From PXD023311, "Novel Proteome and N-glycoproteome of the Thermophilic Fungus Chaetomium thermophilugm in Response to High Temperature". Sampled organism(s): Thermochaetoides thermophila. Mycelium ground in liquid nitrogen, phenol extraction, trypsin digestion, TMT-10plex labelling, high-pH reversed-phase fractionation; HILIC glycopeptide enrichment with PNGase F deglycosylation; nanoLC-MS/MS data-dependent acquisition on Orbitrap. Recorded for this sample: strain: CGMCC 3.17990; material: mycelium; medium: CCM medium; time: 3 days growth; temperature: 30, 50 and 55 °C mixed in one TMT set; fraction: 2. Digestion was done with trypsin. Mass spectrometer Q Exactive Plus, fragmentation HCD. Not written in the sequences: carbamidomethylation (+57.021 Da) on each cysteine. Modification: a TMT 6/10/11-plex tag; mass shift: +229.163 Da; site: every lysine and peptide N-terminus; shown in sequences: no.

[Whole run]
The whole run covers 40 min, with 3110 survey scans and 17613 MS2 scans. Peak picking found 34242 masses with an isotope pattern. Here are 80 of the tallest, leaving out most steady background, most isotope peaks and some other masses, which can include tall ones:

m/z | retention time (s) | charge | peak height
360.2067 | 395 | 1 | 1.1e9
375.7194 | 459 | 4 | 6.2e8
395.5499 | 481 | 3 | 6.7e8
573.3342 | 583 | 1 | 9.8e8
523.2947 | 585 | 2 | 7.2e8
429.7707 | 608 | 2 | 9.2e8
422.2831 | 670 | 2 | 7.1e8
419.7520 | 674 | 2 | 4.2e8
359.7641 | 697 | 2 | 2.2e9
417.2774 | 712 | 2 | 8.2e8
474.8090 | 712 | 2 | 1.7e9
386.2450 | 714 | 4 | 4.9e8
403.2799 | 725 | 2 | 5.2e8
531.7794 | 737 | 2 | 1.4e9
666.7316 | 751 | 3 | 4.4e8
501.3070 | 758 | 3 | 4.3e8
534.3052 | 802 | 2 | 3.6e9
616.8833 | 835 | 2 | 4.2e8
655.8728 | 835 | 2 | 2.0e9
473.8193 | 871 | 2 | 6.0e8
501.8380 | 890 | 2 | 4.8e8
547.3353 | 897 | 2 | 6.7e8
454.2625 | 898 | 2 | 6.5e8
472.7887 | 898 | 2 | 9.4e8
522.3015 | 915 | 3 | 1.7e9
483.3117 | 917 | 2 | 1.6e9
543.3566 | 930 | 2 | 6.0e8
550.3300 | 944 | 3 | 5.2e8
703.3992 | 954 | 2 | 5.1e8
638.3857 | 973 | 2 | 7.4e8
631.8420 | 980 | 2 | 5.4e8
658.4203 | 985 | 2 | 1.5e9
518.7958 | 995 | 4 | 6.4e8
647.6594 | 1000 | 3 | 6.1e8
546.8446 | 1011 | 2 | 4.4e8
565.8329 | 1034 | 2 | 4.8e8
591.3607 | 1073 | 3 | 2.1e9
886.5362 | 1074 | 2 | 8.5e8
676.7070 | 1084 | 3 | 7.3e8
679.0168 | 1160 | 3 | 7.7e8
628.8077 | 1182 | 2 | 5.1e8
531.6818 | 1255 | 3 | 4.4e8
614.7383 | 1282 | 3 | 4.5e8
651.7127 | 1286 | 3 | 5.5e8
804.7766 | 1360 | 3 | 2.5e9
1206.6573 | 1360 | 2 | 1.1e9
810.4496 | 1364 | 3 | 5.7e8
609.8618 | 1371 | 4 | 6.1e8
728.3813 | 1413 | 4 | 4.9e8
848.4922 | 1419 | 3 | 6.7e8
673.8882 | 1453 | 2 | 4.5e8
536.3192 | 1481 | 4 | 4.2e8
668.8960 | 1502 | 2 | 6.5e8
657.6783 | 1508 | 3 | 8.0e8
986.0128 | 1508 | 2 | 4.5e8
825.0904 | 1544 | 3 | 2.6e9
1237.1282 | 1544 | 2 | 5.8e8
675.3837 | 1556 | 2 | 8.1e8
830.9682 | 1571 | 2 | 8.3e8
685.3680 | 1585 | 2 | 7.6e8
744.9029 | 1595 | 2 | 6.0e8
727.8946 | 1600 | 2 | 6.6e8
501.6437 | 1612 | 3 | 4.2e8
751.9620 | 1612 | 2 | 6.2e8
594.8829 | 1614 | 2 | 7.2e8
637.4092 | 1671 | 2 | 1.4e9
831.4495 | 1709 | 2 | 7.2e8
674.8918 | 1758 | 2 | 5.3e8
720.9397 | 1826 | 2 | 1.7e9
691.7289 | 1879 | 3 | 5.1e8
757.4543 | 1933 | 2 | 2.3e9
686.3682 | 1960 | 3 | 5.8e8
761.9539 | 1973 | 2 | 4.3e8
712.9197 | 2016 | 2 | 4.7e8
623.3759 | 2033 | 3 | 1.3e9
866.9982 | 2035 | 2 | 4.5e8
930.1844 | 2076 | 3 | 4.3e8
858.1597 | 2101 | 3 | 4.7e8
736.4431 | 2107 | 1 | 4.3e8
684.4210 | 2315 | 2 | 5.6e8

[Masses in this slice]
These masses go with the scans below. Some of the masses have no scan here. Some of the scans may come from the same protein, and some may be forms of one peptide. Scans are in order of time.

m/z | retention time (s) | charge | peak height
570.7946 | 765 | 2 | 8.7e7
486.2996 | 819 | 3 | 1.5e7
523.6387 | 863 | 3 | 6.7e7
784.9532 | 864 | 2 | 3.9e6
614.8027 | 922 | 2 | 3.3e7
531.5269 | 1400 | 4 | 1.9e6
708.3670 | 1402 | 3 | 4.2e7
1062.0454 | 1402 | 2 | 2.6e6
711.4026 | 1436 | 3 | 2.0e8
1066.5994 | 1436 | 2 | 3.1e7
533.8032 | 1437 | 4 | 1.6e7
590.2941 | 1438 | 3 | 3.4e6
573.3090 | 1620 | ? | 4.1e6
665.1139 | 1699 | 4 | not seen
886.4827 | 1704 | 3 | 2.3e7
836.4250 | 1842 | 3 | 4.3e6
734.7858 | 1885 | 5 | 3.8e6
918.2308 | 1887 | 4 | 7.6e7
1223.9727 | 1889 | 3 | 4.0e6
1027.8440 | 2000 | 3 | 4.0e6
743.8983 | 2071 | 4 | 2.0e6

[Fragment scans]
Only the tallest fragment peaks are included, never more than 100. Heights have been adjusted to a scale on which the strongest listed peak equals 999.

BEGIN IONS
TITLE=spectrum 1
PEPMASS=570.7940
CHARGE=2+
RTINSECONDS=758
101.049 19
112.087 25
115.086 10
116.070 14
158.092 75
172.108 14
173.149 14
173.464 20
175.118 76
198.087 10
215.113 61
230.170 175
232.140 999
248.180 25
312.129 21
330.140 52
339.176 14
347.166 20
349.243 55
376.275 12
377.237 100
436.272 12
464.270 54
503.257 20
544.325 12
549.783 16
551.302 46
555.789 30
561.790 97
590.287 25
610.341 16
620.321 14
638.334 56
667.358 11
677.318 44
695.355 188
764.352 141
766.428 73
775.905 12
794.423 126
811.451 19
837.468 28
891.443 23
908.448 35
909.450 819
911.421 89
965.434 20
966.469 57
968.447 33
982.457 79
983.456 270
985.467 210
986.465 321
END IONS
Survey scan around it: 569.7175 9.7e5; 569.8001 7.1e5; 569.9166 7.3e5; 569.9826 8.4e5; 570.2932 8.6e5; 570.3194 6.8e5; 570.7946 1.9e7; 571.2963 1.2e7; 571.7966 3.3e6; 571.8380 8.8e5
Top candidate: FSSSGVDGR
Posterior probability: 99%
Runners-up: none in contention
Protein: Actin-related protein 2/3 complex subunit (CTHT_0054040, G0SBL8, Chaetomium thermophilum)
Peak annotations: immonium R-NH3 = 112.087, y1-NH3 = 158.092, y1 = 175.118, y2-NH3 = 215.113, whole tag = 230.170, y2 = 232.140, y3-NH3 = 330.140, y3 = 347.166, a1 = 349.243, b1 = 377.237, a2 = 436.272, b2 = 464.270, y5 = 503.257, b3 = 551.302, parent-H2O(2+) = 561.790, y6 = 590.287, a4 = 610.341, b4-H2O = 620.321, b4 = 638.334, a5 = 667.358, y7 = 677.318, b5 = 695.355, y8 = 764.352, a6 = 766.428, b6 = 794.423, b7-H2O = 891.443, b7 = 909.450, b8 = 966.469

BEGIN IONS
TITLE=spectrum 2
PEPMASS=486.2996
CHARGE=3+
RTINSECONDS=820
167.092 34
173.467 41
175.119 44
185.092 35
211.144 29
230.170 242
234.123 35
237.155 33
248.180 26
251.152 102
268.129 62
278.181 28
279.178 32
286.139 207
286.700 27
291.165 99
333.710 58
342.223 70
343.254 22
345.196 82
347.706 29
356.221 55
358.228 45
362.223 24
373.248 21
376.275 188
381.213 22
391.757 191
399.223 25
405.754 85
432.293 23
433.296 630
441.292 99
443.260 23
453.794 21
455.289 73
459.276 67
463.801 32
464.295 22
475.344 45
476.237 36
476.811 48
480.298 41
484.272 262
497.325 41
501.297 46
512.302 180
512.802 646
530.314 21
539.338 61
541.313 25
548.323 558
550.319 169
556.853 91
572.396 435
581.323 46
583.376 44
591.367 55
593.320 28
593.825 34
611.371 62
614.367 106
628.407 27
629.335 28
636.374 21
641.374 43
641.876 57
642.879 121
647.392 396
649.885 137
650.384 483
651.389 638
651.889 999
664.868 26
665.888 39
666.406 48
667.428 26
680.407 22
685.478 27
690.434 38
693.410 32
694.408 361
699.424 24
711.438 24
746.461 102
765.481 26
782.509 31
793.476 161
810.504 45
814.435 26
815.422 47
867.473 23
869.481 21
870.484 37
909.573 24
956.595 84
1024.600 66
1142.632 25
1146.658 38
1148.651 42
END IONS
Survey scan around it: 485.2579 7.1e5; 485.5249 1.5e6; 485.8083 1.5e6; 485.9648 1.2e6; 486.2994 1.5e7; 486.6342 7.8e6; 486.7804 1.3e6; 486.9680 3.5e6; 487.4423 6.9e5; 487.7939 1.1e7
Top candidate: DRPLVVDGK
Posterior probability: 99%
Runners-up: none in contention
Protein: Elongation factor 1-gamma-like protein (CTHT_0067860, G0SGX0, Chaetomium thermophilum)
Peak annotations: internal PL = 211.144, whole tag = 230.170, b2(2+) = 251.152, b3-NH3(2+) = 291.165, b1 = 345.196, b4-NH3(2+) = 347.706, b4(2+) = 356.221, y1 = 376.275, b5(2+) = 405.754, y2 = 433.296, b6(2+) = 455.289, parent-H2O(3+) = 480.298, b2-NH3 = 484.272, b2 = 501.297, b7(2+) = 512.802, y3-H2O = 530.314, b8(2+) = 541.313, y3 = 548.323, y8(2+) = 556.853, b3-NH3 = 581.323, y4 = 647.392, b4-NH3 = 694.408, b4 = 711.438, y5 = 746.461, a5 = 782.509, b5-NH3 = 793.476, b5 = 810.504, b6 = 909.573, y7 = 956.595, b7 = 1024.600

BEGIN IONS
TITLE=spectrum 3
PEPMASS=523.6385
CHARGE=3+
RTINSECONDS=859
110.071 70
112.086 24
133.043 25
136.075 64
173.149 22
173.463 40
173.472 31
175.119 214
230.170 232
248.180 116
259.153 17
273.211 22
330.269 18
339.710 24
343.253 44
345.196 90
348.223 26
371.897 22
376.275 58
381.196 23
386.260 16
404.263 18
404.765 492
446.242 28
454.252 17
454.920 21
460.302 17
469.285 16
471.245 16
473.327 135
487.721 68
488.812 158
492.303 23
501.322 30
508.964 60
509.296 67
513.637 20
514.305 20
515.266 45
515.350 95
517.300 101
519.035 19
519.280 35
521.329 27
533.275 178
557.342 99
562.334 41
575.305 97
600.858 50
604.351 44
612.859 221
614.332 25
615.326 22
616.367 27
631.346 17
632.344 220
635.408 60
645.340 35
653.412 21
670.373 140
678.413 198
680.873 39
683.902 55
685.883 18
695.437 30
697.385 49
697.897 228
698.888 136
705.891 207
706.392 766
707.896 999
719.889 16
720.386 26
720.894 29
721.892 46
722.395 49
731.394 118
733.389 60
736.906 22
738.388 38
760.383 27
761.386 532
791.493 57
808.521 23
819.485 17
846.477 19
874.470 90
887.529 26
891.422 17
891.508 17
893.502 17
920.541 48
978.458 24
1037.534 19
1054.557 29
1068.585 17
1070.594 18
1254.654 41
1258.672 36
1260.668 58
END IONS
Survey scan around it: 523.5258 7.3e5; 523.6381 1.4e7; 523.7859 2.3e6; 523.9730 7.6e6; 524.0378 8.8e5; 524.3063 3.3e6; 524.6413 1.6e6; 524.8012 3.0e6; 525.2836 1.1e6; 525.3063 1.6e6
Top candidate: DTSVEIYKR
Posterior probability: 99%
Runners-up: none in contention
Protein: Actin-related protein 2/3 complex subunit (CTHT_0054040, G0SBL8, Chaetomium thermophilum)
Peak annotations: immonium R-NH3 = 112.086, immonium Y = 136.075, y1 = 175.119, whole tag = 230.170, y3-NH3(2+) = 339.710, b1 = 345.196, y3(2+) = 348.223, y4(2+) = 404.765, b2 = 446.242, y5(2+) = 469.285, b3-H2O = 515.266, y2-NH3 = 515.350, b3 = 533.275, y7(2+) = 562.334, y8-NH3(2+) = 604.351, y8(2+) = 612.859, b4-H2O = 614.332, b4 = 632.344, y3-NH3 = 678.413, y3 = 695.437, b8(2+) = 697.897, a5 = 733.389, b5 = 761.386, y4-NH3 = 791.493, y4 = 808.521, a6 = 846.477, b6 = 874.470, y5-NH3 = 920.541, b7 = 1037.534

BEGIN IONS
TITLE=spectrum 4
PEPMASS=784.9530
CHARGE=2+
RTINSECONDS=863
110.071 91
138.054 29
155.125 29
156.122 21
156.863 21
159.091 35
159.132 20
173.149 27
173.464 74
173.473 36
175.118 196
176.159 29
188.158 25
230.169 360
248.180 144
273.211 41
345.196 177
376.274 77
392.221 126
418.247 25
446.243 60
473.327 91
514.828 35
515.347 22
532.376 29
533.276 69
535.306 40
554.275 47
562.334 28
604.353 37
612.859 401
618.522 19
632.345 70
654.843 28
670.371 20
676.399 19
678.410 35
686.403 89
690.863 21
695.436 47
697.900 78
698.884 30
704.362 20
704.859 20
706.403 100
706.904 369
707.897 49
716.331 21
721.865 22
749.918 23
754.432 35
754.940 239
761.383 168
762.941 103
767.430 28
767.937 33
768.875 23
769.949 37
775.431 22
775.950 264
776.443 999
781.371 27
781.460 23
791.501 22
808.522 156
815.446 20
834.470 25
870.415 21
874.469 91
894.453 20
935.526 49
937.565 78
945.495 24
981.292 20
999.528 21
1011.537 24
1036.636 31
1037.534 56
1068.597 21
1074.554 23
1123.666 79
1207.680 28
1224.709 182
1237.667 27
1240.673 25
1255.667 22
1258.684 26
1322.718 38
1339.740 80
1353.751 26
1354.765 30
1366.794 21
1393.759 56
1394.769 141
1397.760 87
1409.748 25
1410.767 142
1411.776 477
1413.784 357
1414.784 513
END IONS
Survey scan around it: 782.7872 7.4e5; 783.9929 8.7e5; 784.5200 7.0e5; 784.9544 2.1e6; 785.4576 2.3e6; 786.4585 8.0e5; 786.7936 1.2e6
Same neutral mass as scan 3, at another charge and at about the same time. Recurring here: scan 3's b6, b7, b8(2+), y1, y3, y4, y7(2+) and y8(2+).
Top candidate: DTSVEIYKR
Posterior probability: 99%
Runners-up: none in contention
Protein: Actin-related protein 2/3 complex subunit (CTHT_0054040, G0SBL8, Chaetomium thermophilum)
Peak annotations: y1 = 175.118, whole tag = 230.169, b1 = 345.196, a2 = 418.247, b2 = 446.243, y2-NH3 = 515.347, y2 = 532.376, b3 = 533.276, y7(2+) = 562.334, a4 = 604.353, y8(2+) = 612.859, b4 = 632.345, y3-NH3 = 678.410, y3 = 695.436, b8(2+) = 697.900, b5 = 761.383, parent-H2O(2+) = 775.950, parent-NH3(2+) = 776.443, y4-NH3 = 791.501, y4 = 808.522, b6 = 874.469, y5 = 937.565, y6 = 1036.636, b7 = 1037.534, y7 = 1123.666, y8-NH3 = 1207.680, y8 = 1224.709

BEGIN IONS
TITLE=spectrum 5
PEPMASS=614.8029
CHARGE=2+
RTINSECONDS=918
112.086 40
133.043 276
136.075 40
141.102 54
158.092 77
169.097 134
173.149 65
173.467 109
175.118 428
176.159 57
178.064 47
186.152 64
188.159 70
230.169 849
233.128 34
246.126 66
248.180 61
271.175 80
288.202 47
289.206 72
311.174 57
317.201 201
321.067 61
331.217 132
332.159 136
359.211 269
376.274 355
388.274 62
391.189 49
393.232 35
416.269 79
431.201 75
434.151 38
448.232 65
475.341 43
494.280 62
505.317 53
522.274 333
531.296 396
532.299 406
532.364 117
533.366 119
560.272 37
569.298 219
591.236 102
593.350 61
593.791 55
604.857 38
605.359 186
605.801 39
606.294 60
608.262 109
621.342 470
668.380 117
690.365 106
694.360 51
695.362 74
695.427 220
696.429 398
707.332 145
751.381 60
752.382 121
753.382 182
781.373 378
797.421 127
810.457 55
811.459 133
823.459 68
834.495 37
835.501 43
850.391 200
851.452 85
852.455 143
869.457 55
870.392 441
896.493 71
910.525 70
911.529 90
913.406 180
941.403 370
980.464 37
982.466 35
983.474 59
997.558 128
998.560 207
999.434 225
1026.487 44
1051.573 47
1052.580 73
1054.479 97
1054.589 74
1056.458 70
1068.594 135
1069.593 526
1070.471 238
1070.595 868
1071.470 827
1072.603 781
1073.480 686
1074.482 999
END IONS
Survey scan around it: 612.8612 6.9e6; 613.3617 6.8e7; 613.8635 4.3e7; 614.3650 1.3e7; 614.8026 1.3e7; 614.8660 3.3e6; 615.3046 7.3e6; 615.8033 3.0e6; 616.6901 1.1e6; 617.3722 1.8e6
Top candidate: EYVCCIR
Posterior probability: 99%
Runners-up: none in contention
Protein: H/ACA ribonucleoprotein complex subunit CBF5 (CBF5, G0SGK0, Chaetomium thermophilum)
Peak annotations: immonium R-NH3 = 112.086, immonium C(cam) = 133.043, immonium Y = 136.075, y1-NH3 = 158.092, y1 = 175.118, whole tag = 230.169, y2-NH3 = 271.175, y2 = 288.202, a1 = 331.217, b1 = 359.211, y3-NH3 = 431.201, internal CCI = 434.151, y3 = 448.232, a2 = 494.280, b2 = 522.274, y4-NH3 = 591.236, a3 = 593.350, parent-H2O(2+) = 605.801, parent-NH3(2+) = 606.294, y4 = 608.262, b3 = 621.342, y5 = 707.332, a4 = 753.382, b4 = 781.373, y6 = 870.392, a5 = 913.406, b5 = 941.403, a6 = 1026.487, b6 = 1054.479
Probable co-eluting peptide: SVDYGVK [z=2] - y1 = 376.274, b2 = 416.269, y2 = 475.341, b3 = 531.296, y3 = 532.364, b4 = 694.360, y4 = 695.427, b5 = 751.381, y5 = 810.457

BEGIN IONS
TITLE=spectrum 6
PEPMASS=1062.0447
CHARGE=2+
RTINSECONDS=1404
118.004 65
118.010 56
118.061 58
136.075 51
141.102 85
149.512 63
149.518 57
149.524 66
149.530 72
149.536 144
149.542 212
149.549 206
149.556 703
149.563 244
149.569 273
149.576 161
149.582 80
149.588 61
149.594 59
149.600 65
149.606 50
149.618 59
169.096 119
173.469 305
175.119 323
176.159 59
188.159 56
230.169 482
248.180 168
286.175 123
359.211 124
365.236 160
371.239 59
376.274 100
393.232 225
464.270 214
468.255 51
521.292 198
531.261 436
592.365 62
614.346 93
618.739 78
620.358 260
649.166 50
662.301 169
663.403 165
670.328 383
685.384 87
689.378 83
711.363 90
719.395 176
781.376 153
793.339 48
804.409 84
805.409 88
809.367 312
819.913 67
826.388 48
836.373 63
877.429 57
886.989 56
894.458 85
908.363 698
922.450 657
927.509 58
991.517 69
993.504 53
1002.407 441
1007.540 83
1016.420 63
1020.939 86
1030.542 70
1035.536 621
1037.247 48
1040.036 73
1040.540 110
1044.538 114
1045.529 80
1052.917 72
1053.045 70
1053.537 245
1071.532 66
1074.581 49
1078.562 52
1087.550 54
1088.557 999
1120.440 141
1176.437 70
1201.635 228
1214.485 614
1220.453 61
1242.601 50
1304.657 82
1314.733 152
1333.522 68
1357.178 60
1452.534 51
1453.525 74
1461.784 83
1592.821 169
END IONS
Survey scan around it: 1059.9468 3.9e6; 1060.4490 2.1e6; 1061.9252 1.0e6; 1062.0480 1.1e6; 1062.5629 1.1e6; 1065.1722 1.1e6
Top candidate: EGDMFLLPGNTPHNPVR
Posterior probability: 99%
Runners-up: none in contention
Protein: 3-hydroxyanthranilate 3,4-dioxygenase (BNA1, G0SCC1, Chaetomium thermophilum)
Peak annotations: y1 = 175.119, whole tag = 230.169, b1 = 359.211, y3 = 371.239, y4-NH3 = 468.255, b3 = 531.261, b4 = 662.301, y6 = 719.395, a5 = 781.376, b5 = 809.367, b13(2+) = 819.913, a6 = 894.458, b6 = 922.450, y9 = 991.517, a7 = 1007.540, b7 = 1035.536, parent-H2O(2+) = 1053.045, parent-NH3(2+) = 1053.537, y10-NH3 = 1071.532, y10 = 1088.557, y11 = 1201.635, y12 = 1314.733, y13 = 1461.784, y14 = 1592.821

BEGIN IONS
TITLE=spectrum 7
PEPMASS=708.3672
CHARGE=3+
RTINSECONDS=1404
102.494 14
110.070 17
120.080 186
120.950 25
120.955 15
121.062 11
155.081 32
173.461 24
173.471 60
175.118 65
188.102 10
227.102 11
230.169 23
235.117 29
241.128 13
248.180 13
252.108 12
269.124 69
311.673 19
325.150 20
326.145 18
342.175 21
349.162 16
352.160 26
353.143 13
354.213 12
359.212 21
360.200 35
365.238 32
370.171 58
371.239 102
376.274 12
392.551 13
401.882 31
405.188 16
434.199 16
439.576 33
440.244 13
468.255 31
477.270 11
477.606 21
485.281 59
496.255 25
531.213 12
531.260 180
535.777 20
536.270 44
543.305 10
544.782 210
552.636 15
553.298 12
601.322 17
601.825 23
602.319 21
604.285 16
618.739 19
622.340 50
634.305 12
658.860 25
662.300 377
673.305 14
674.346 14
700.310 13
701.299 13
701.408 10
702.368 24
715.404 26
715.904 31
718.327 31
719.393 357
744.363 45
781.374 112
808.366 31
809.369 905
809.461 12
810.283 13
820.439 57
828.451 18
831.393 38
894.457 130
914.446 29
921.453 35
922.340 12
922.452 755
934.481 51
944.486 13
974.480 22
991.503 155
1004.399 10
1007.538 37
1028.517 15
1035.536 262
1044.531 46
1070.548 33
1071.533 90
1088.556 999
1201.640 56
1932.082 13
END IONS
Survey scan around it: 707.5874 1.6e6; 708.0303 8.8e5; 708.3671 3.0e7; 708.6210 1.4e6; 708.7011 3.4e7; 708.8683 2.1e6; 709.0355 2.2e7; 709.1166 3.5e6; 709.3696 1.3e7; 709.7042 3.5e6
Same neutral mass as scan 6, at another charge and at about the same time. The peaks in common include that scan's b6, b7, y1, y3, y6, y9, y10 and y11.
Top candidate: EGDMFLLPGNTPHNPVR
Posterior probability: 99%
Runners-up: none in contention
Protein: 3-hydroxyanthranilate 3,4-dioxygenase (BNA1, G0SCC1, Chaetomium thermophilum)
Peak annotations: immonium H = 110.070, immonium F = 120.080, internal PG = 155.081, y1 = 175.118, whole tag = 230.169, internal PH = 235.117, internal HN = 252.108, internal PGN = 269.124, y5(2+) = 311.673, internal PHN = 349.162, y3-NH3 = 354.213, b1 = 359.212, y6(2+) = 360.200, internal PGNT = 370.171, y3 = 371.239, y4-NH3 = 468.255, y4 = 485.281, y9(2+) = 496.255, b3 = 531.260, y10-H2O(2+) = 535.777, y10-NH3(2+) = 536.270, y10(2+) = 544.782, y11(2+) = 601.322, y11(2+) M+1 = 601.825, internal PGNTPH = 604.285, y5 = 622.340, a4 = 634.305, b4 = 662.300, parent-H2O(3+) = 702.368, y6 = 719.393, a5 = 781.374, b5 = 809.369, y7 = 820.439, a6 = 894.457, b6 = 922.452, y8 = 934.481, y9-NH3 = 974.480, y9 = 991.503, a7 = 1007.538, b7 = 1035.536, y10-H2O = 1070.548, y10-NH3 = 1071.533, y10 = 1088.556, y11 = 1201.640

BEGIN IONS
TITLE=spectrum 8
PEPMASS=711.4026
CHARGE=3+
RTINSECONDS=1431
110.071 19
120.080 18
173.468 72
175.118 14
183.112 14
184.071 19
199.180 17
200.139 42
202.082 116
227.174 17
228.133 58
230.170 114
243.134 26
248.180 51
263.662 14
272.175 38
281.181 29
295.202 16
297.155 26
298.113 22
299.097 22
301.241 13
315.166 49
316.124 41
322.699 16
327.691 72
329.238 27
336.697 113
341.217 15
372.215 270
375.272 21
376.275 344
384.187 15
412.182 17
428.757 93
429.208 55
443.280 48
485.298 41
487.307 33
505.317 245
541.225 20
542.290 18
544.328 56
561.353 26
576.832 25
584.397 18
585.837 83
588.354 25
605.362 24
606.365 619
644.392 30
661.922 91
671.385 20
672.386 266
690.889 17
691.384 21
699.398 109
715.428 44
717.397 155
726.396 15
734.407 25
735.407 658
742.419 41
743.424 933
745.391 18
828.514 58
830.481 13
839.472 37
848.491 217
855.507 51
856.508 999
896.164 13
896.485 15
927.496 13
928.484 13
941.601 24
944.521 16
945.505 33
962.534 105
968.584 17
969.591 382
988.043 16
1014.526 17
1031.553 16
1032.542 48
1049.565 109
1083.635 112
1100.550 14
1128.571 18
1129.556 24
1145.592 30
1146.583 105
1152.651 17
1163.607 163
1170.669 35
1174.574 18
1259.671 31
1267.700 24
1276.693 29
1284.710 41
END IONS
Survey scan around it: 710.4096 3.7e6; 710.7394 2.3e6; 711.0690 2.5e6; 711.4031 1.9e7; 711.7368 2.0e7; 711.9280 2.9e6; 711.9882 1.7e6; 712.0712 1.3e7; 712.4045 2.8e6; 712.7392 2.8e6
Top candidate: VNTQALINSNLETEK
Posterior probability: 99%
Runners-up: none in contention
Protein: PH domain-containing protein (CTHT_0043960, G0S8Z2, Chaetomium thermophilum)
Peak annotations: internal NS-H2O = 184.071, internal LI-CO = 199.180, internal IN-CO = 200.139, internal NS = 202.082, internal LI = 227.174, internal IN = 228.133, whole tag = 230.170, internal LE = 243.134, internal INS-H2O = 297.155, internal NSN-H2O = 298.113, a1 = 301.241, internal INS = 315.166, internal NSN = 316.124, b1 = 329.238, internal LIN = 341.217, y1 = 376.275, internal INSN = 429.208, b2 = 443.280, y2-H2O = 487.307, y2 = 505.317, b3 = 544.328, y3-H2O = 588.354, y3 = 606.365, a4 = 644.392, b4 = 672.386, a5 = 715.428, y4-H2O = 717.397, b5-NH3 = 726.396, y4 = 735.407, b5 = 743.424, a6 = 828.514, y5-H2O = 830.481, y5 = 848.491, b6 = 856.508, a7 = 941.601, y6-H2O = 944.521, y6-NH3 = 945.505, y6 = 962.534, b7 = 969.591, y7-H2O = 1031.553, y7-NH3 = 1032.542, y7 = 1049.565, b8 = 1083.635, y8-H2O = 1145.592, y8-NH3 = 1146.583, b9-H2O = 1152.651, y8 = 1163.607, b9 = 1170.669, y9-NH3 = 1259.671, y9 = 1276.693, b10 = 1284.710

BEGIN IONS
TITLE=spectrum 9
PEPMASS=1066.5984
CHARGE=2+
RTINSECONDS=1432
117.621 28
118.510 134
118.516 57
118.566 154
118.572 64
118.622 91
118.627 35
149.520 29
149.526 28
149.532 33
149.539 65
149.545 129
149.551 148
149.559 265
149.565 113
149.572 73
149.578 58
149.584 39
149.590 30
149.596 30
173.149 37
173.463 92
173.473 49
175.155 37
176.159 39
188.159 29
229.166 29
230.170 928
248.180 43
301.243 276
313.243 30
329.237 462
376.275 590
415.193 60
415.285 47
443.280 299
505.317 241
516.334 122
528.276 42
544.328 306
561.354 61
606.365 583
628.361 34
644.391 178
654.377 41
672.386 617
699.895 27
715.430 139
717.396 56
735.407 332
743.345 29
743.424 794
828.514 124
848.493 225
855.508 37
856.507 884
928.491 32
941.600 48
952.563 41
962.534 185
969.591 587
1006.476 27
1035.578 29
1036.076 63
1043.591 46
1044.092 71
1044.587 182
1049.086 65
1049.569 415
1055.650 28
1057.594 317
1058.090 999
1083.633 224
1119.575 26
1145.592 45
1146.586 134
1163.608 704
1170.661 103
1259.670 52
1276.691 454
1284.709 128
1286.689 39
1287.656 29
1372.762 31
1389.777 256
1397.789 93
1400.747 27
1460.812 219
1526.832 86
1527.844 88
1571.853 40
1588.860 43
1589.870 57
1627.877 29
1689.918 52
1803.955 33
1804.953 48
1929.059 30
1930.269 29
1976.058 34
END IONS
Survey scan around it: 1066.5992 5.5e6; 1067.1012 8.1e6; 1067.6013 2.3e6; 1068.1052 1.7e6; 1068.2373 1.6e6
The same neutral mass as scan 8, at another charge and at about the same time. Shared peaks include scan 8's y2, y3, y4, y5, y6, y7, y8 and y9.
Top candidate: VNTQALINSNLETEK
Posterior probability: 99%
Runners-up: none in contention
Protein: PH domain-containing protein (CTHT_0043960, G0S8Z2, Chaetomium thermophilum)
Peak annotations: whole tag = 230.170, a1 = 301.243, b1 = 329.237, y1 = 376.275, internal NTQA = 415.193, a2 = 415.285, b2 = 443.280, y2 = 505.317, a3 = 516.334, b3 = 544.328, y3 = 606.365, a4 = 644.391, b4-H2O = 654.377, b4 = 672.386, a5 = 715.430, y4-H2O = 717.396, y4 = 735.407, b5 = 743.424, a6 = 828.514, y5 = 848.493, b6 = 856.507, a7 = 941.600, b7-NH3 = 952.563, y6 = 962.534, b7 = 969.591, y7 = 1049.569, parent-H2O(2+) = 1057.594, parent-NH3(2+) = 1058.090, b8 = 1083.633, y8-H2O = 1145.592, y8-NH3 = 1146.586, y8 = 1163.608, b9 = 1170.661, y9-NH3 = 1259.670, y9 = 1276.691, b10 = 1284.709, y10 = 1389.777, b11 = 1397.789, y11 = 1460.812, b12 = 1526.832, b12 M+1 = 1527.844, y12-NH3 = 1571.853, y12 = 1588.860, y12 M+1 = 1589.870, b13 = 1627.877, y13 = 1689.918, y14 = 1803.955, y14 M+1 = 1804.953

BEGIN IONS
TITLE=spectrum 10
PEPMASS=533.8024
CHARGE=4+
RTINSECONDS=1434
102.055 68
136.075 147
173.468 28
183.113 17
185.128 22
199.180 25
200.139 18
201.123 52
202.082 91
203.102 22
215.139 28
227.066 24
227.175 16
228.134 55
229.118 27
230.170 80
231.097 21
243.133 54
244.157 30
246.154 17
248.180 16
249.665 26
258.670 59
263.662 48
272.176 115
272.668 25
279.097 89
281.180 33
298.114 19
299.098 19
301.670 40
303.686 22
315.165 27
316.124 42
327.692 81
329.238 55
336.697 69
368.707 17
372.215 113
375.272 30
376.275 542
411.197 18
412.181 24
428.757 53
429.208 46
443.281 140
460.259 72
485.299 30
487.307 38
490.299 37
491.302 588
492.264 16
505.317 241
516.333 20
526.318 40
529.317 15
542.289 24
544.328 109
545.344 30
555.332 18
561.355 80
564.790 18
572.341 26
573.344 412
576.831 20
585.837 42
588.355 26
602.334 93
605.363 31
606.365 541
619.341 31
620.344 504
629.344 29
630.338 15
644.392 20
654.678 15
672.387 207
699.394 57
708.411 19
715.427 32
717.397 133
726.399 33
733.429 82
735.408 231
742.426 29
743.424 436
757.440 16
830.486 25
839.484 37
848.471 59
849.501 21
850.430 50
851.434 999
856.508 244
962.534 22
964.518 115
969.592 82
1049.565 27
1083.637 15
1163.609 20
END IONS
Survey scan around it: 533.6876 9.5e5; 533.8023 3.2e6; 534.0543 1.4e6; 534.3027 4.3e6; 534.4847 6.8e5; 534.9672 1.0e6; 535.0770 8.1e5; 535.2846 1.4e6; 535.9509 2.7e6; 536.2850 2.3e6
The same neutral mass as scan 9, at another charge and at about the same time. The peaks in common include that scan's b8, y1, y2, y3, y4, y6, y7 and y8.
Top candidate: VNTQALINSNLETEK
Posterior probability: 99%
Runners-up: none in contention
Protein: PH domain-containing protein (CTHT_0043960, G0S8Z2, Chaetomium thermophilum)
Peak annotations: immonium E = 102.055, whole tag = 230.170, y2-H2O(2+) = 244.157, internal NSN-H2O = 298.114, y3(2+) = 303.686, internal INS = 315.165, internal NSN = 316.124, b1 = 329.238, y1 = 376.275, internal INSN = 429.208, b2 = 443.281, y2-H2O = 487.307, y2 = 505.317, a3 = 516.333, b3-H2O = 526.318, b3 = 544.328, y3-H2O = 588.355, y3 = 606.365, y9-NH3(2+) = 630.338, a4 = 644.392, b4 = 672.387, a5 = 715.427, y4-H2O = 717.397, b5-NH3 = 726.399, y4 = 735.408, b5 = 743.424, y5-H2O = 830.486, b6-NH3 = 839.484, b6 = 856.508, y6 = 962.534, b7 = 969.592, y7 = 1049.565, b8 = 1083.637, y8 = 1163.609

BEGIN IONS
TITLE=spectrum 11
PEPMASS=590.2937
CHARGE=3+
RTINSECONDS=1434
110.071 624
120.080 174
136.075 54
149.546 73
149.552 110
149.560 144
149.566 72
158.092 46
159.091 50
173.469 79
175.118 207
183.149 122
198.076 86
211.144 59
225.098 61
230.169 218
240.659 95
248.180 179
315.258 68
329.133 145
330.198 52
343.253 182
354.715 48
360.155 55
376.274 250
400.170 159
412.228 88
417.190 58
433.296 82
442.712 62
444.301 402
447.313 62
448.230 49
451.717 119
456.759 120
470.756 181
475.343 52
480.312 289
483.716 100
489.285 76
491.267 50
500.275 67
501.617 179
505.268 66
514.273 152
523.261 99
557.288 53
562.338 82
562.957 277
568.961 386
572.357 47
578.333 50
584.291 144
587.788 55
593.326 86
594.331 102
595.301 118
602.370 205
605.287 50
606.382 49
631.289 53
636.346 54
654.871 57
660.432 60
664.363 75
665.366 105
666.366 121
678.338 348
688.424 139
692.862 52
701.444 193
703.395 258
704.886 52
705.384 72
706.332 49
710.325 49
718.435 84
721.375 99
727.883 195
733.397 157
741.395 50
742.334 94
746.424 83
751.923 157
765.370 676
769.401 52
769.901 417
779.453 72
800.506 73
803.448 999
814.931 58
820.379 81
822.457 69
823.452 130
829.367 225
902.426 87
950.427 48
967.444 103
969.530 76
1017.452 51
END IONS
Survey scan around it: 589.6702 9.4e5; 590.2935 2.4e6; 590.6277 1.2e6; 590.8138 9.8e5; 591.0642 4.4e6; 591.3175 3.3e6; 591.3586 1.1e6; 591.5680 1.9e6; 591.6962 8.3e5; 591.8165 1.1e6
Top candidate: ITPFDHSM(ox)FCLR
Posterior probability: 99%
Runners-up: none in contention
Protein: Mitogen-activated protein kinase (CTHT_0048470, G0SB08, Chaetomium thermophilum)
Peak annotations: immonium H = 110.071, immonium F = 120.080, y1-NH3 = 158.092, y1 = 175.118, whole tag = 230.169, a1 = 315.258, b1 = 343.253, internal PFD = 360.155, b2 = 444.301, y3 = 448.230, y7-CH4SO(2+) = 451.717, b6(2+) = 470.756, y7(2+) = 483.716, b7-H2O(2+) = 505.268, b7(2+) = 514.273, parent-CH4SO(3+) = 568.961, parent-H2O(3+) = 584.291, b8(2+) = 587.788, y4 = 595.301, y5-CH4SO = 678.338, b4 = 688.424, y5 = 742.334, y6-CH4SO = 765.370, b5 = 803.448, y6 = 829.367, y7-CH4SO = 902.426, y8-CH4SO = 1017.452
Probable co-eluting peptide: TASIVVFNTDSVER [z=3] - b3 = 489.285, b4 = 602.370, y5 = 605.287, y6 = 706.332, b6 = 800.506, y7 = 820.379, y8 = 967.444

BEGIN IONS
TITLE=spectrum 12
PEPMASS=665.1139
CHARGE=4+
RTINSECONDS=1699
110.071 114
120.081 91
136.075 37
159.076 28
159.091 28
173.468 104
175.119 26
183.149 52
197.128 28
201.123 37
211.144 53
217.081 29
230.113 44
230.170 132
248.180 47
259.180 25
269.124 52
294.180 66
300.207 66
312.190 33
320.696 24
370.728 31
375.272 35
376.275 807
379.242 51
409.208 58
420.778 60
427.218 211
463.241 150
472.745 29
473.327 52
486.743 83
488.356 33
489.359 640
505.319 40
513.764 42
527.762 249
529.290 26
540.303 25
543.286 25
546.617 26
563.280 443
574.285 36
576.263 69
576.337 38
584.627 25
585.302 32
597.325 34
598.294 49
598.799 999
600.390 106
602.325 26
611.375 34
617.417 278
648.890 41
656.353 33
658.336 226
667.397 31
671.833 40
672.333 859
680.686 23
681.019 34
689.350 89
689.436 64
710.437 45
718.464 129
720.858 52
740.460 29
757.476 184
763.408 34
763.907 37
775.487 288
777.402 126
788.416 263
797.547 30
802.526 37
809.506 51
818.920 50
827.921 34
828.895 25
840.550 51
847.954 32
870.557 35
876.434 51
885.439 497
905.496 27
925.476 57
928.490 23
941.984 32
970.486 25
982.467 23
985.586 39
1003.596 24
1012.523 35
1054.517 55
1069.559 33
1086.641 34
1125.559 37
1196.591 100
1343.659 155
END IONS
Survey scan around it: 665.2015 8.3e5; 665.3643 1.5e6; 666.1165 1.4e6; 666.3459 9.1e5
Top candidate: CGEIVHEAAFPLTDLGTQIK
Posterior probability: 99%
Runners-up: none in contention
Protein: 3-hydroxyanthranilate 3,4-dioxygenase (BNA1, G0SCC1, Chaetomium thermophilum)
Peak annotations: immonium H = 110.071, immonium F = 120.081, internal GT = 159.076, internal PL-CO = 183.149, internal PL = 211.144, internal TD = 217.081, internal TQ = 230.113, whole tag = 230.170, internal PLT-H2O = 294.180, internal PLT = 312.190, y1 = 376.275, y5-H2O(2+) = 379.242, internal PLTD = 427.218, b6(2+) = 463.241, y2 = 489.359, b7(2+) = 527.762, internal PLTDL = 540.303, b8(2+) = 563.280, b3 = 576.263, internal PLTDLG = 597.325, b9(2+) = 598.799, y3-NH3 = 600.390, y3 = 617.417, y10-H2O(2+) = 648.890, b10(2+) = 672.333, b4 = 689.350, y4 = 718.464, b11(2+) = 720.858, y5-H2O = 757.476, y5 = 775.487, b12(2+) = 777.402, b5 = 788.416, b13-H2O(2+) = 818.920, b13(2+) = 827.921, y6-H2O = 870.557, b14-H2O(2+) = 876.434, b14(2+) = 885.439, b6 = 925.476, b15(2+) = 941.984, b16(2+) = 970.486, y7-H2O = 985.586, y7 = 1003.596, b7 = 1054.517, y8-H2O = 1086.641, b8 = 1125.559, b9 = 1196.591, b10 = 1343.659

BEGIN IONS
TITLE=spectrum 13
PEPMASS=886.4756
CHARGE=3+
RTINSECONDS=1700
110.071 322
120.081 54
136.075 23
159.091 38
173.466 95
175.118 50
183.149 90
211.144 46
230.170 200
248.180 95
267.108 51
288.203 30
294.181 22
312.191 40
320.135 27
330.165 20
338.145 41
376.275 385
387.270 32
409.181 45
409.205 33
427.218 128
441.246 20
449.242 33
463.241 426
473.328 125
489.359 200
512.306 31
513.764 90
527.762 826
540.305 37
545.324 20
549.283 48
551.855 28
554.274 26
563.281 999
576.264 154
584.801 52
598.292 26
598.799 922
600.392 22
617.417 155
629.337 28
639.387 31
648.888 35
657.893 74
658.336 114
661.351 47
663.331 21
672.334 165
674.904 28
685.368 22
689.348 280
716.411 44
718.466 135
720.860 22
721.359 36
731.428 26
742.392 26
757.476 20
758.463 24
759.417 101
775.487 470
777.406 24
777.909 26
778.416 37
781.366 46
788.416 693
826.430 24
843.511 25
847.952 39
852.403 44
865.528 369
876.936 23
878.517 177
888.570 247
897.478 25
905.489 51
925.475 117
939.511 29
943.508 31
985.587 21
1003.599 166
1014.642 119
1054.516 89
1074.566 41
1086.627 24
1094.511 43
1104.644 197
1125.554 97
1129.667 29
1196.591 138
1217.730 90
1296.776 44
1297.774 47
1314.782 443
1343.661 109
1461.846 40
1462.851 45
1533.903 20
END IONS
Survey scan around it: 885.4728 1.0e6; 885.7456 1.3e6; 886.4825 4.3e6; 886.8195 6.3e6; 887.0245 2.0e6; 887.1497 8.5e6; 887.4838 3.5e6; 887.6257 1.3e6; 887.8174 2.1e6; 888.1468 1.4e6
The same neutral mass as scan 12, in a different charge state and at about the same time. Recurring here: scan 12's b11(2+), b12(2+), y1, y2, y3, y4, y5 and y7.
Top candidate: CGEIVHEAAFPLTDLGTQIK
Posterior probability: 90%
Runners-up: none in contention
Protein: 3-hydroxyanthranilate 3,4-dioxygenase (BNA1, G0SCC1, Chaetomium thermophilum)
Peak annotations: immonium H = 110.071, immonium F = 120.081, internal PL-CO = 183.149, internal PL = 211.144, whole tag = 230.170, internal HE = 267.108, internal PLT-H2O = 294.181, internal PLT = 312.191, internal HEA-H2O = 320.135, internal LTD = 330.165, internal HEA = 338.145, y1 = 376.275, internal HEAA = 409.181, internal PLTD = 427.218, b6(2+) = 463.241, y2 = 489.359, b7(2+) = 527.762, internal PLTDL = 540.305, b8-H2O(2+) = 554.274, b8(2+) = 563.281, b3 = 576.264, b9(2+) = 598.799, y3-NH3 = 600.392, y3 = 617.417, y10-H2O(2+) = 648.888, y10(2+) = 657.893, a4 = 661.351, b10-H2O(2+) = 663.331, b10(2+) = 672.334, b4 = 689.348, y4 = 718.466, b11(2+) = 720.860, b11(2+) M+1 = 721.359, y11(2+) = 731.428, y5-H2O = 757.476, y5-NH3 = 758.463, y5 = 775.487, b12(2+) = 777.406, b12(2+) M+1 = 777.909, b12(2+) M+2 = 778.416, b5 = 788.416, y6 = 888.570, a6 = 897.478, b6 = 925.475, y7-H2O = 985.587, y7 = 1003.599, b7 = 1054.516, y8-H2O = 1086.627, y8 = 1104.644, b8 = 1125.554, b9 = 1196.591, y9 = 1217.730, y10-H2O = 1296.776, y10-H2O M+1 = 1297.774, y10 = 1314.782, b10 = 1343.661, y11 = 1461.846, y11 M+1 = 1462.851

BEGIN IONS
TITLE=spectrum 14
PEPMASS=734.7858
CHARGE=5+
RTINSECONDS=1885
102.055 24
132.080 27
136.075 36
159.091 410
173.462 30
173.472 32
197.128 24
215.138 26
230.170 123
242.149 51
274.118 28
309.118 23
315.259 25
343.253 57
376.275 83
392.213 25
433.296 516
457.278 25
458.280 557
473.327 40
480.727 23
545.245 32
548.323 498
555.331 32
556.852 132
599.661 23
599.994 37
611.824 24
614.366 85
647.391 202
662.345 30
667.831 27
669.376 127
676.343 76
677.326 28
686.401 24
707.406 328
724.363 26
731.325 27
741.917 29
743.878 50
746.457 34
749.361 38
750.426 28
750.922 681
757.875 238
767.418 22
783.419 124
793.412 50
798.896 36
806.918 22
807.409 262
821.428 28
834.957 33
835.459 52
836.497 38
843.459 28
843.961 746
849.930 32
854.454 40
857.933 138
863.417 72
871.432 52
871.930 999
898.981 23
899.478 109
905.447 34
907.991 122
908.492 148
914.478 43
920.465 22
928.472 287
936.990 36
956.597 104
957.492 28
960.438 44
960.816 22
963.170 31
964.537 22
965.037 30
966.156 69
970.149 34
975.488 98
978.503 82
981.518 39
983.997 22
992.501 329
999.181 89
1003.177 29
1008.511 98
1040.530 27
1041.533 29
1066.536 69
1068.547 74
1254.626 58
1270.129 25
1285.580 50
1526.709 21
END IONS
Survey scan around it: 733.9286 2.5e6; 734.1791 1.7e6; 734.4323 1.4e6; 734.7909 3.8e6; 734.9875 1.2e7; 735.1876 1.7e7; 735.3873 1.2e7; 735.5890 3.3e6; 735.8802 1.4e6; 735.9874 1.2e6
Compared with scan 2, this peptide measures about 2213.02 Da heavier. Recurring here: that scan's y1, y2, y3, y4, y5, y7 and y8(2+).
Top candidate: LDPNNPADREYVELQWSWDRPLVVDGK
Posterior probability: 99%
Runners-up: none in contention
Protein: Elongation factor 1-gamma-like protein (CTHT_0067860, G0SGX0, Chaetomium thermophilum)
Peak annotations: immonium E = 102.055, immonium Y = 136.075, immonium W = 159.091, whole tag = 230.170, internal LQ = 242.149, internal WS = 274.118, a1 = 315.259, b1 = 343.253, y1 = 376.275, y2 = 433.296, b2 = 458.280, internal SWDR = 545.245, y3 = 548.323, b3 = 555.331, y8(2+) = 556.852, b9(2+) = 611.824, y9(2+) = 614.366, y4 = 647.391, b10-NH3(2+) = 667.831, b4 = 669.376, b10(2+) = 676.343, y10(2+) = 707.406, y11-H2O(2+) = 741.917, y5 = 746.457, b11-NH3(2+) = 749.361, y11(2+) = 750.922, b11(2+) = 757.875, b5 = 783.419, b12-NH3(2+) = 798.896, b12(2+) = 807.409, y12-H2O(2+) = 834.957, y12-H2O(2+) M+1 = 835.459, y12(2+) = 843.961, b13-NH3(2+) = 863.417, b13(2+) = 871.930, y13-H2O(2+) = 898.981, y13-NH3(2+) = 899.478, b20(3+) = 905.447, y13(2+) = 907.991, y13(2+) M+1 = 908.492, b14(2+) = 928.472, y7 = 956.597, y22(3+) = 963.170, y14(2+) = 964.537, y14(2+) M+1 = 965.037, b22(3+) = 975.488, b15-NH3(2+) = 983.997, b15(2+) = 992.501, b23(3+) = 1008.511, b24(3+) = 1041.533, b8 = 1066.536

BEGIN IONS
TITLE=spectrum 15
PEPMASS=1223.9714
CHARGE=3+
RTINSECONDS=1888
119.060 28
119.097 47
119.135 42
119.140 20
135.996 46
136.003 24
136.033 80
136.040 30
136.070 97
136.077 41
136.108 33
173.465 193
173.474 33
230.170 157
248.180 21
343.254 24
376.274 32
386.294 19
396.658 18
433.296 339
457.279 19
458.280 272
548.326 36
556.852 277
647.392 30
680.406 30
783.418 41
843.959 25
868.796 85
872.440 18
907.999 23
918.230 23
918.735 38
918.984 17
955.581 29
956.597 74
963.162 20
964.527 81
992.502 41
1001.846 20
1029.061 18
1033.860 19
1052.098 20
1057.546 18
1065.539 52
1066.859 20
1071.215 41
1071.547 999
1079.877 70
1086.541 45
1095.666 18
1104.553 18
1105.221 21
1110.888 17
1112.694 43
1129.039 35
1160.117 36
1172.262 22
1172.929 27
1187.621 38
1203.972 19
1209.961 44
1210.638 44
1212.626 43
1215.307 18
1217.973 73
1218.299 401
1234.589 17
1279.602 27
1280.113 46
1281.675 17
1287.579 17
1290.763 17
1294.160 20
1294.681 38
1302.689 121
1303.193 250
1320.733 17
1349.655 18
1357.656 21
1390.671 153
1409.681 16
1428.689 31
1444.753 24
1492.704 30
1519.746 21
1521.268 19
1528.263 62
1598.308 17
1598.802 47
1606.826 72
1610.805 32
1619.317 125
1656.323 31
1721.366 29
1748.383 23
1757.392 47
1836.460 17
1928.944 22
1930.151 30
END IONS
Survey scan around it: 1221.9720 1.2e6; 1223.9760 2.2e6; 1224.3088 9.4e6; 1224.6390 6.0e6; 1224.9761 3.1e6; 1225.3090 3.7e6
The same neutral mass as scan 14, in a different charge state and at about the same time. Shared peaks include that scan's y2, y3, y4, y7, y8(2+), y12(2+), y13(2+) and y14(2+).
Top candidate: LDPNNPADREYVELQWSWDRPLVVDGK
Posterior probability: 99%
Runners-up: none in contention
Protein: Elongation factor 1-gamma-like protein (CTHT_0067860, G0SGX0, Chaetomium thermophilum)
Peak annotations: immonium Y = 136.077, whole tag = 230.170, b1 = 343.254, y1 = 376.274, y2 = 433.296, b2 = 458.280, y3 = 548.326, y8(2+) = 556.852, y4 = 647.392, b5 = 783.418, y12(2+) = 843.959, y13(2+) = 907.999, y7 = 956.597, y14(2+) = 964.527, b15(2+) = 992.502, y15(2+) = 1029.061, y25(3+) = 1071.547, y8-NH3 = 1095.666, y8 = 1112.694, y17(2+) = 1160.117, parent-H2O(3+) = 1217.973, parent-NH3(3+) = 1218.299, b19(2+) = 1279.602, b19(2+) M+1 = 1280.113, y19-NH3(2+) = 1294.160, y19(2+) = 1302.689, y19(2+) M+1 = 1303.193, b20(2+) = 1357.656, y25-NH3(2+) = 1598.308, y25-NH3(2+) M+1 = 1598.802, y25(2+) = 1606.826, b25-NH3(2+) = 1610.805, b25(2+) = 1619.317

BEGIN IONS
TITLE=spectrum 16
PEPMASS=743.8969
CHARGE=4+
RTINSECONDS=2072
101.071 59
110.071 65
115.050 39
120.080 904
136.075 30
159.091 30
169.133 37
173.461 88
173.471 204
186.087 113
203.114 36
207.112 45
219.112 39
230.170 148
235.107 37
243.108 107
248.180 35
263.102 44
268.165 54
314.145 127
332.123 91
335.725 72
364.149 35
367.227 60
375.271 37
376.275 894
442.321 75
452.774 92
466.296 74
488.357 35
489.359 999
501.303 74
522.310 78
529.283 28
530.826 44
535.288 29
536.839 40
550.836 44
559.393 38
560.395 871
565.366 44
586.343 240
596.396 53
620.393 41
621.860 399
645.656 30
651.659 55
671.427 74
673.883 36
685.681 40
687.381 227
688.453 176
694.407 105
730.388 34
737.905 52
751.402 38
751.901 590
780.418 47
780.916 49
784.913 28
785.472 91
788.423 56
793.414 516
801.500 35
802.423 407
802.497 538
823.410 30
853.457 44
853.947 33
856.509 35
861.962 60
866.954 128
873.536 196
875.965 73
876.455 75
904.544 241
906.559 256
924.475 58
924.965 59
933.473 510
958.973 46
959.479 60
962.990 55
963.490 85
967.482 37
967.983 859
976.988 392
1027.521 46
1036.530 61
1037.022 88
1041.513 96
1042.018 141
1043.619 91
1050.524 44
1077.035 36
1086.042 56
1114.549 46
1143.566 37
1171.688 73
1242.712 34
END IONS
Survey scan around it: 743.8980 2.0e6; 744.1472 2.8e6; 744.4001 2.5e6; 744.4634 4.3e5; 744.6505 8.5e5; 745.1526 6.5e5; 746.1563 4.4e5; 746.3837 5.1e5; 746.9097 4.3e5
Top candidate: HVVEVLHQAMETFN(deam)SFAGGQALK
Posterior probability: 95%
Runners-up: none in contention
Protein: PH domain-containing protein (CTHT_0043960, G0S8Z2, Chaetomium thermophilum)
Peak annotations: immonium Q = 101.071, immonium H = 110.071, internal GG = 115.050, immonium F = 120.080, internal GQ = 186.087, internal SF-CO = 207.112, internal FA = 219.112, whole tag = 230.170, internal SF = 235.107, internal GGQ = 243.108, internal FN(deam) = 263.102, internal AGGQ = 314.145, internal TFN(deam) = 364.149, b1 = 367.227, y1 = 376.275, b2 = 466.296, y2 = 489.359, b7(2+) = 522.310, b12(3+) = 535.288, y3 = 560.395, b3 = 565.366, b8(2+) = 586.343, b9(2+) = 621.860, b15(3+) = 651.659, y4-NH3 = 671.427, b10(2+) = 687.381, y4 = 688.453, b4 = 694.407, b11(2+) = 751.901, y6-NH3 = 785.472, b12-H2O(2+) = 793.414, b12(2+) = 802.423, y6 = 802.497, y7-NH3 = 856.509, b13-H2O(2+) = 866.954, y7 = 873.536, b13(2+) = 875.965, b6 = 906.559, b14-H2O(2+) = 924.475, b14-NH3(2+) = 924.965, b14(2+) = 933.473, b15-H2O(2+) = 967.983, b15(2+) = 976.988, b16-H2O(2+) = 1041.513, b16-NH3(2+) = 1042.018, b7 = 1043.619, b16(2+) = 1050.524, b17-H2O(2+) = 1077.035, b17(2+) = 1086.042, b18(2+) = 1114.549, b9 = 1242.712

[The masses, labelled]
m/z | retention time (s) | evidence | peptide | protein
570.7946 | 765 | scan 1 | FSSSGVDGR | Actin-related protein 2/3 complex subunit (G0SBL8)
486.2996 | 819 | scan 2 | DRPLVVDGK | Elongation factor 1-gamma-like protein (G0SGX0)
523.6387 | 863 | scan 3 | DTSVEIYKR | Actin-related protein 2/3 complex subunit (G0SBL8)
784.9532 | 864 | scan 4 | DTSVEIYKR | Actin-related protein 2/3 complex subunit (G0SBL8)
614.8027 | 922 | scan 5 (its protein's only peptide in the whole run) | EYVCCIR | CBF5 (rests on one peptide)
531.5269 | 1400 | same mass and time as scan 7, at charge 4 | EGDMFLLPGNTPHNPVR | BNA1
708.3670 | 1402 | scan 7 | EGDMFLLPGNTPHNPVR | BNA1
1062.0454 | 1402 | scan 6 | EGDMFLLPGNTPHNPVR | BNA1
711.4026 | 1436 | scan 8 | VNTQALINSNLETEK | PH domain-containing protein (G0S8Z2)
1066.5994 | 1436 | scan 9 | VNTQALINSNLETEK | PH domain-containing protein (G0S8Z2)
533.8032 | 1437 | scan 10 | VNTQALINSNLETEK | PH domain-containing protein (G0S8Z2)
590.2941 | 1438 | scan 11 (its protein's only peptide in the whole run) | ITPFDHSM(ox)FCLR | Mitogen-activated protein kinase (G0SB08) (rests on one peptide)
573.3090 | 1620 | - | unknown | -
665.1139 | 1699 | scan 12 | CGEIVHEAAFPLTDLGTQIK | BNA1
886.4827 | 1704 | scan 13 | CGEIVHEAAFPLTDLGTQIK | BNA1
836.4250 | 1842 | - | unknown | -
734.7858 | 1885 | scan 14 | LDPNNPADREYVELQWSWDRPLVVDGK | Elongation factor 1-gamma-like protein (G0SGX0)
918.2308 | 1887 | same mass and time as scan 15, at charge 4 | LDPNNPADREYVELQWSWDRPLVVDGK | Elongation factor 1-gamma-like protein (G0SGX0)
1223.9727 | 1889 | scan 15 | LDPNNPADREYVELQWSWDRPLVVDGK | Elongation factor 1-gamma-like protein (G0SGX0)
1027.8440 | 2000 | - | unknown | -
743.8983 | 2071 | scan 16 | HVVEVLHQAMETFN(deam)SFAGGQALK | PH domain-containing protein (G0S8Z2)

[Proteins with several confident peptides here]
- Scans 1, 3 and 4: 2 peptides of Actin-related protein 2/3 complex subunit (CTHT_0054040, G0SBL8, Chaetomium thermophilum). These scans cover residues 31-39 and 343-351 of its 357 residues.
- Scans 2, 14 and 15: 2 peptides of Elongation factor 1-gamma-like protein (CTHT_0067860, G0SGX0, Chaetomium thermophilum). These scans cover residues 376-402 of its 413 residues.
- Scans 6, 7, 12 and 13: 2 peptides of 3-hydroxyanthranilate 3,4-dioxygenase (BNA1, G0SCC1, Chaetomium thermophilum). These scans cover residues 80-96 and 124-143 of its 180 residues.
- Scans 8, 9, 10 and 16: 2 peptides of PH domain-containing protein (CTHT_0043960, G0S8Z2, Chaetomium thermophilum). These scans cover residues 165-179 and 286-308 of its 550 residues.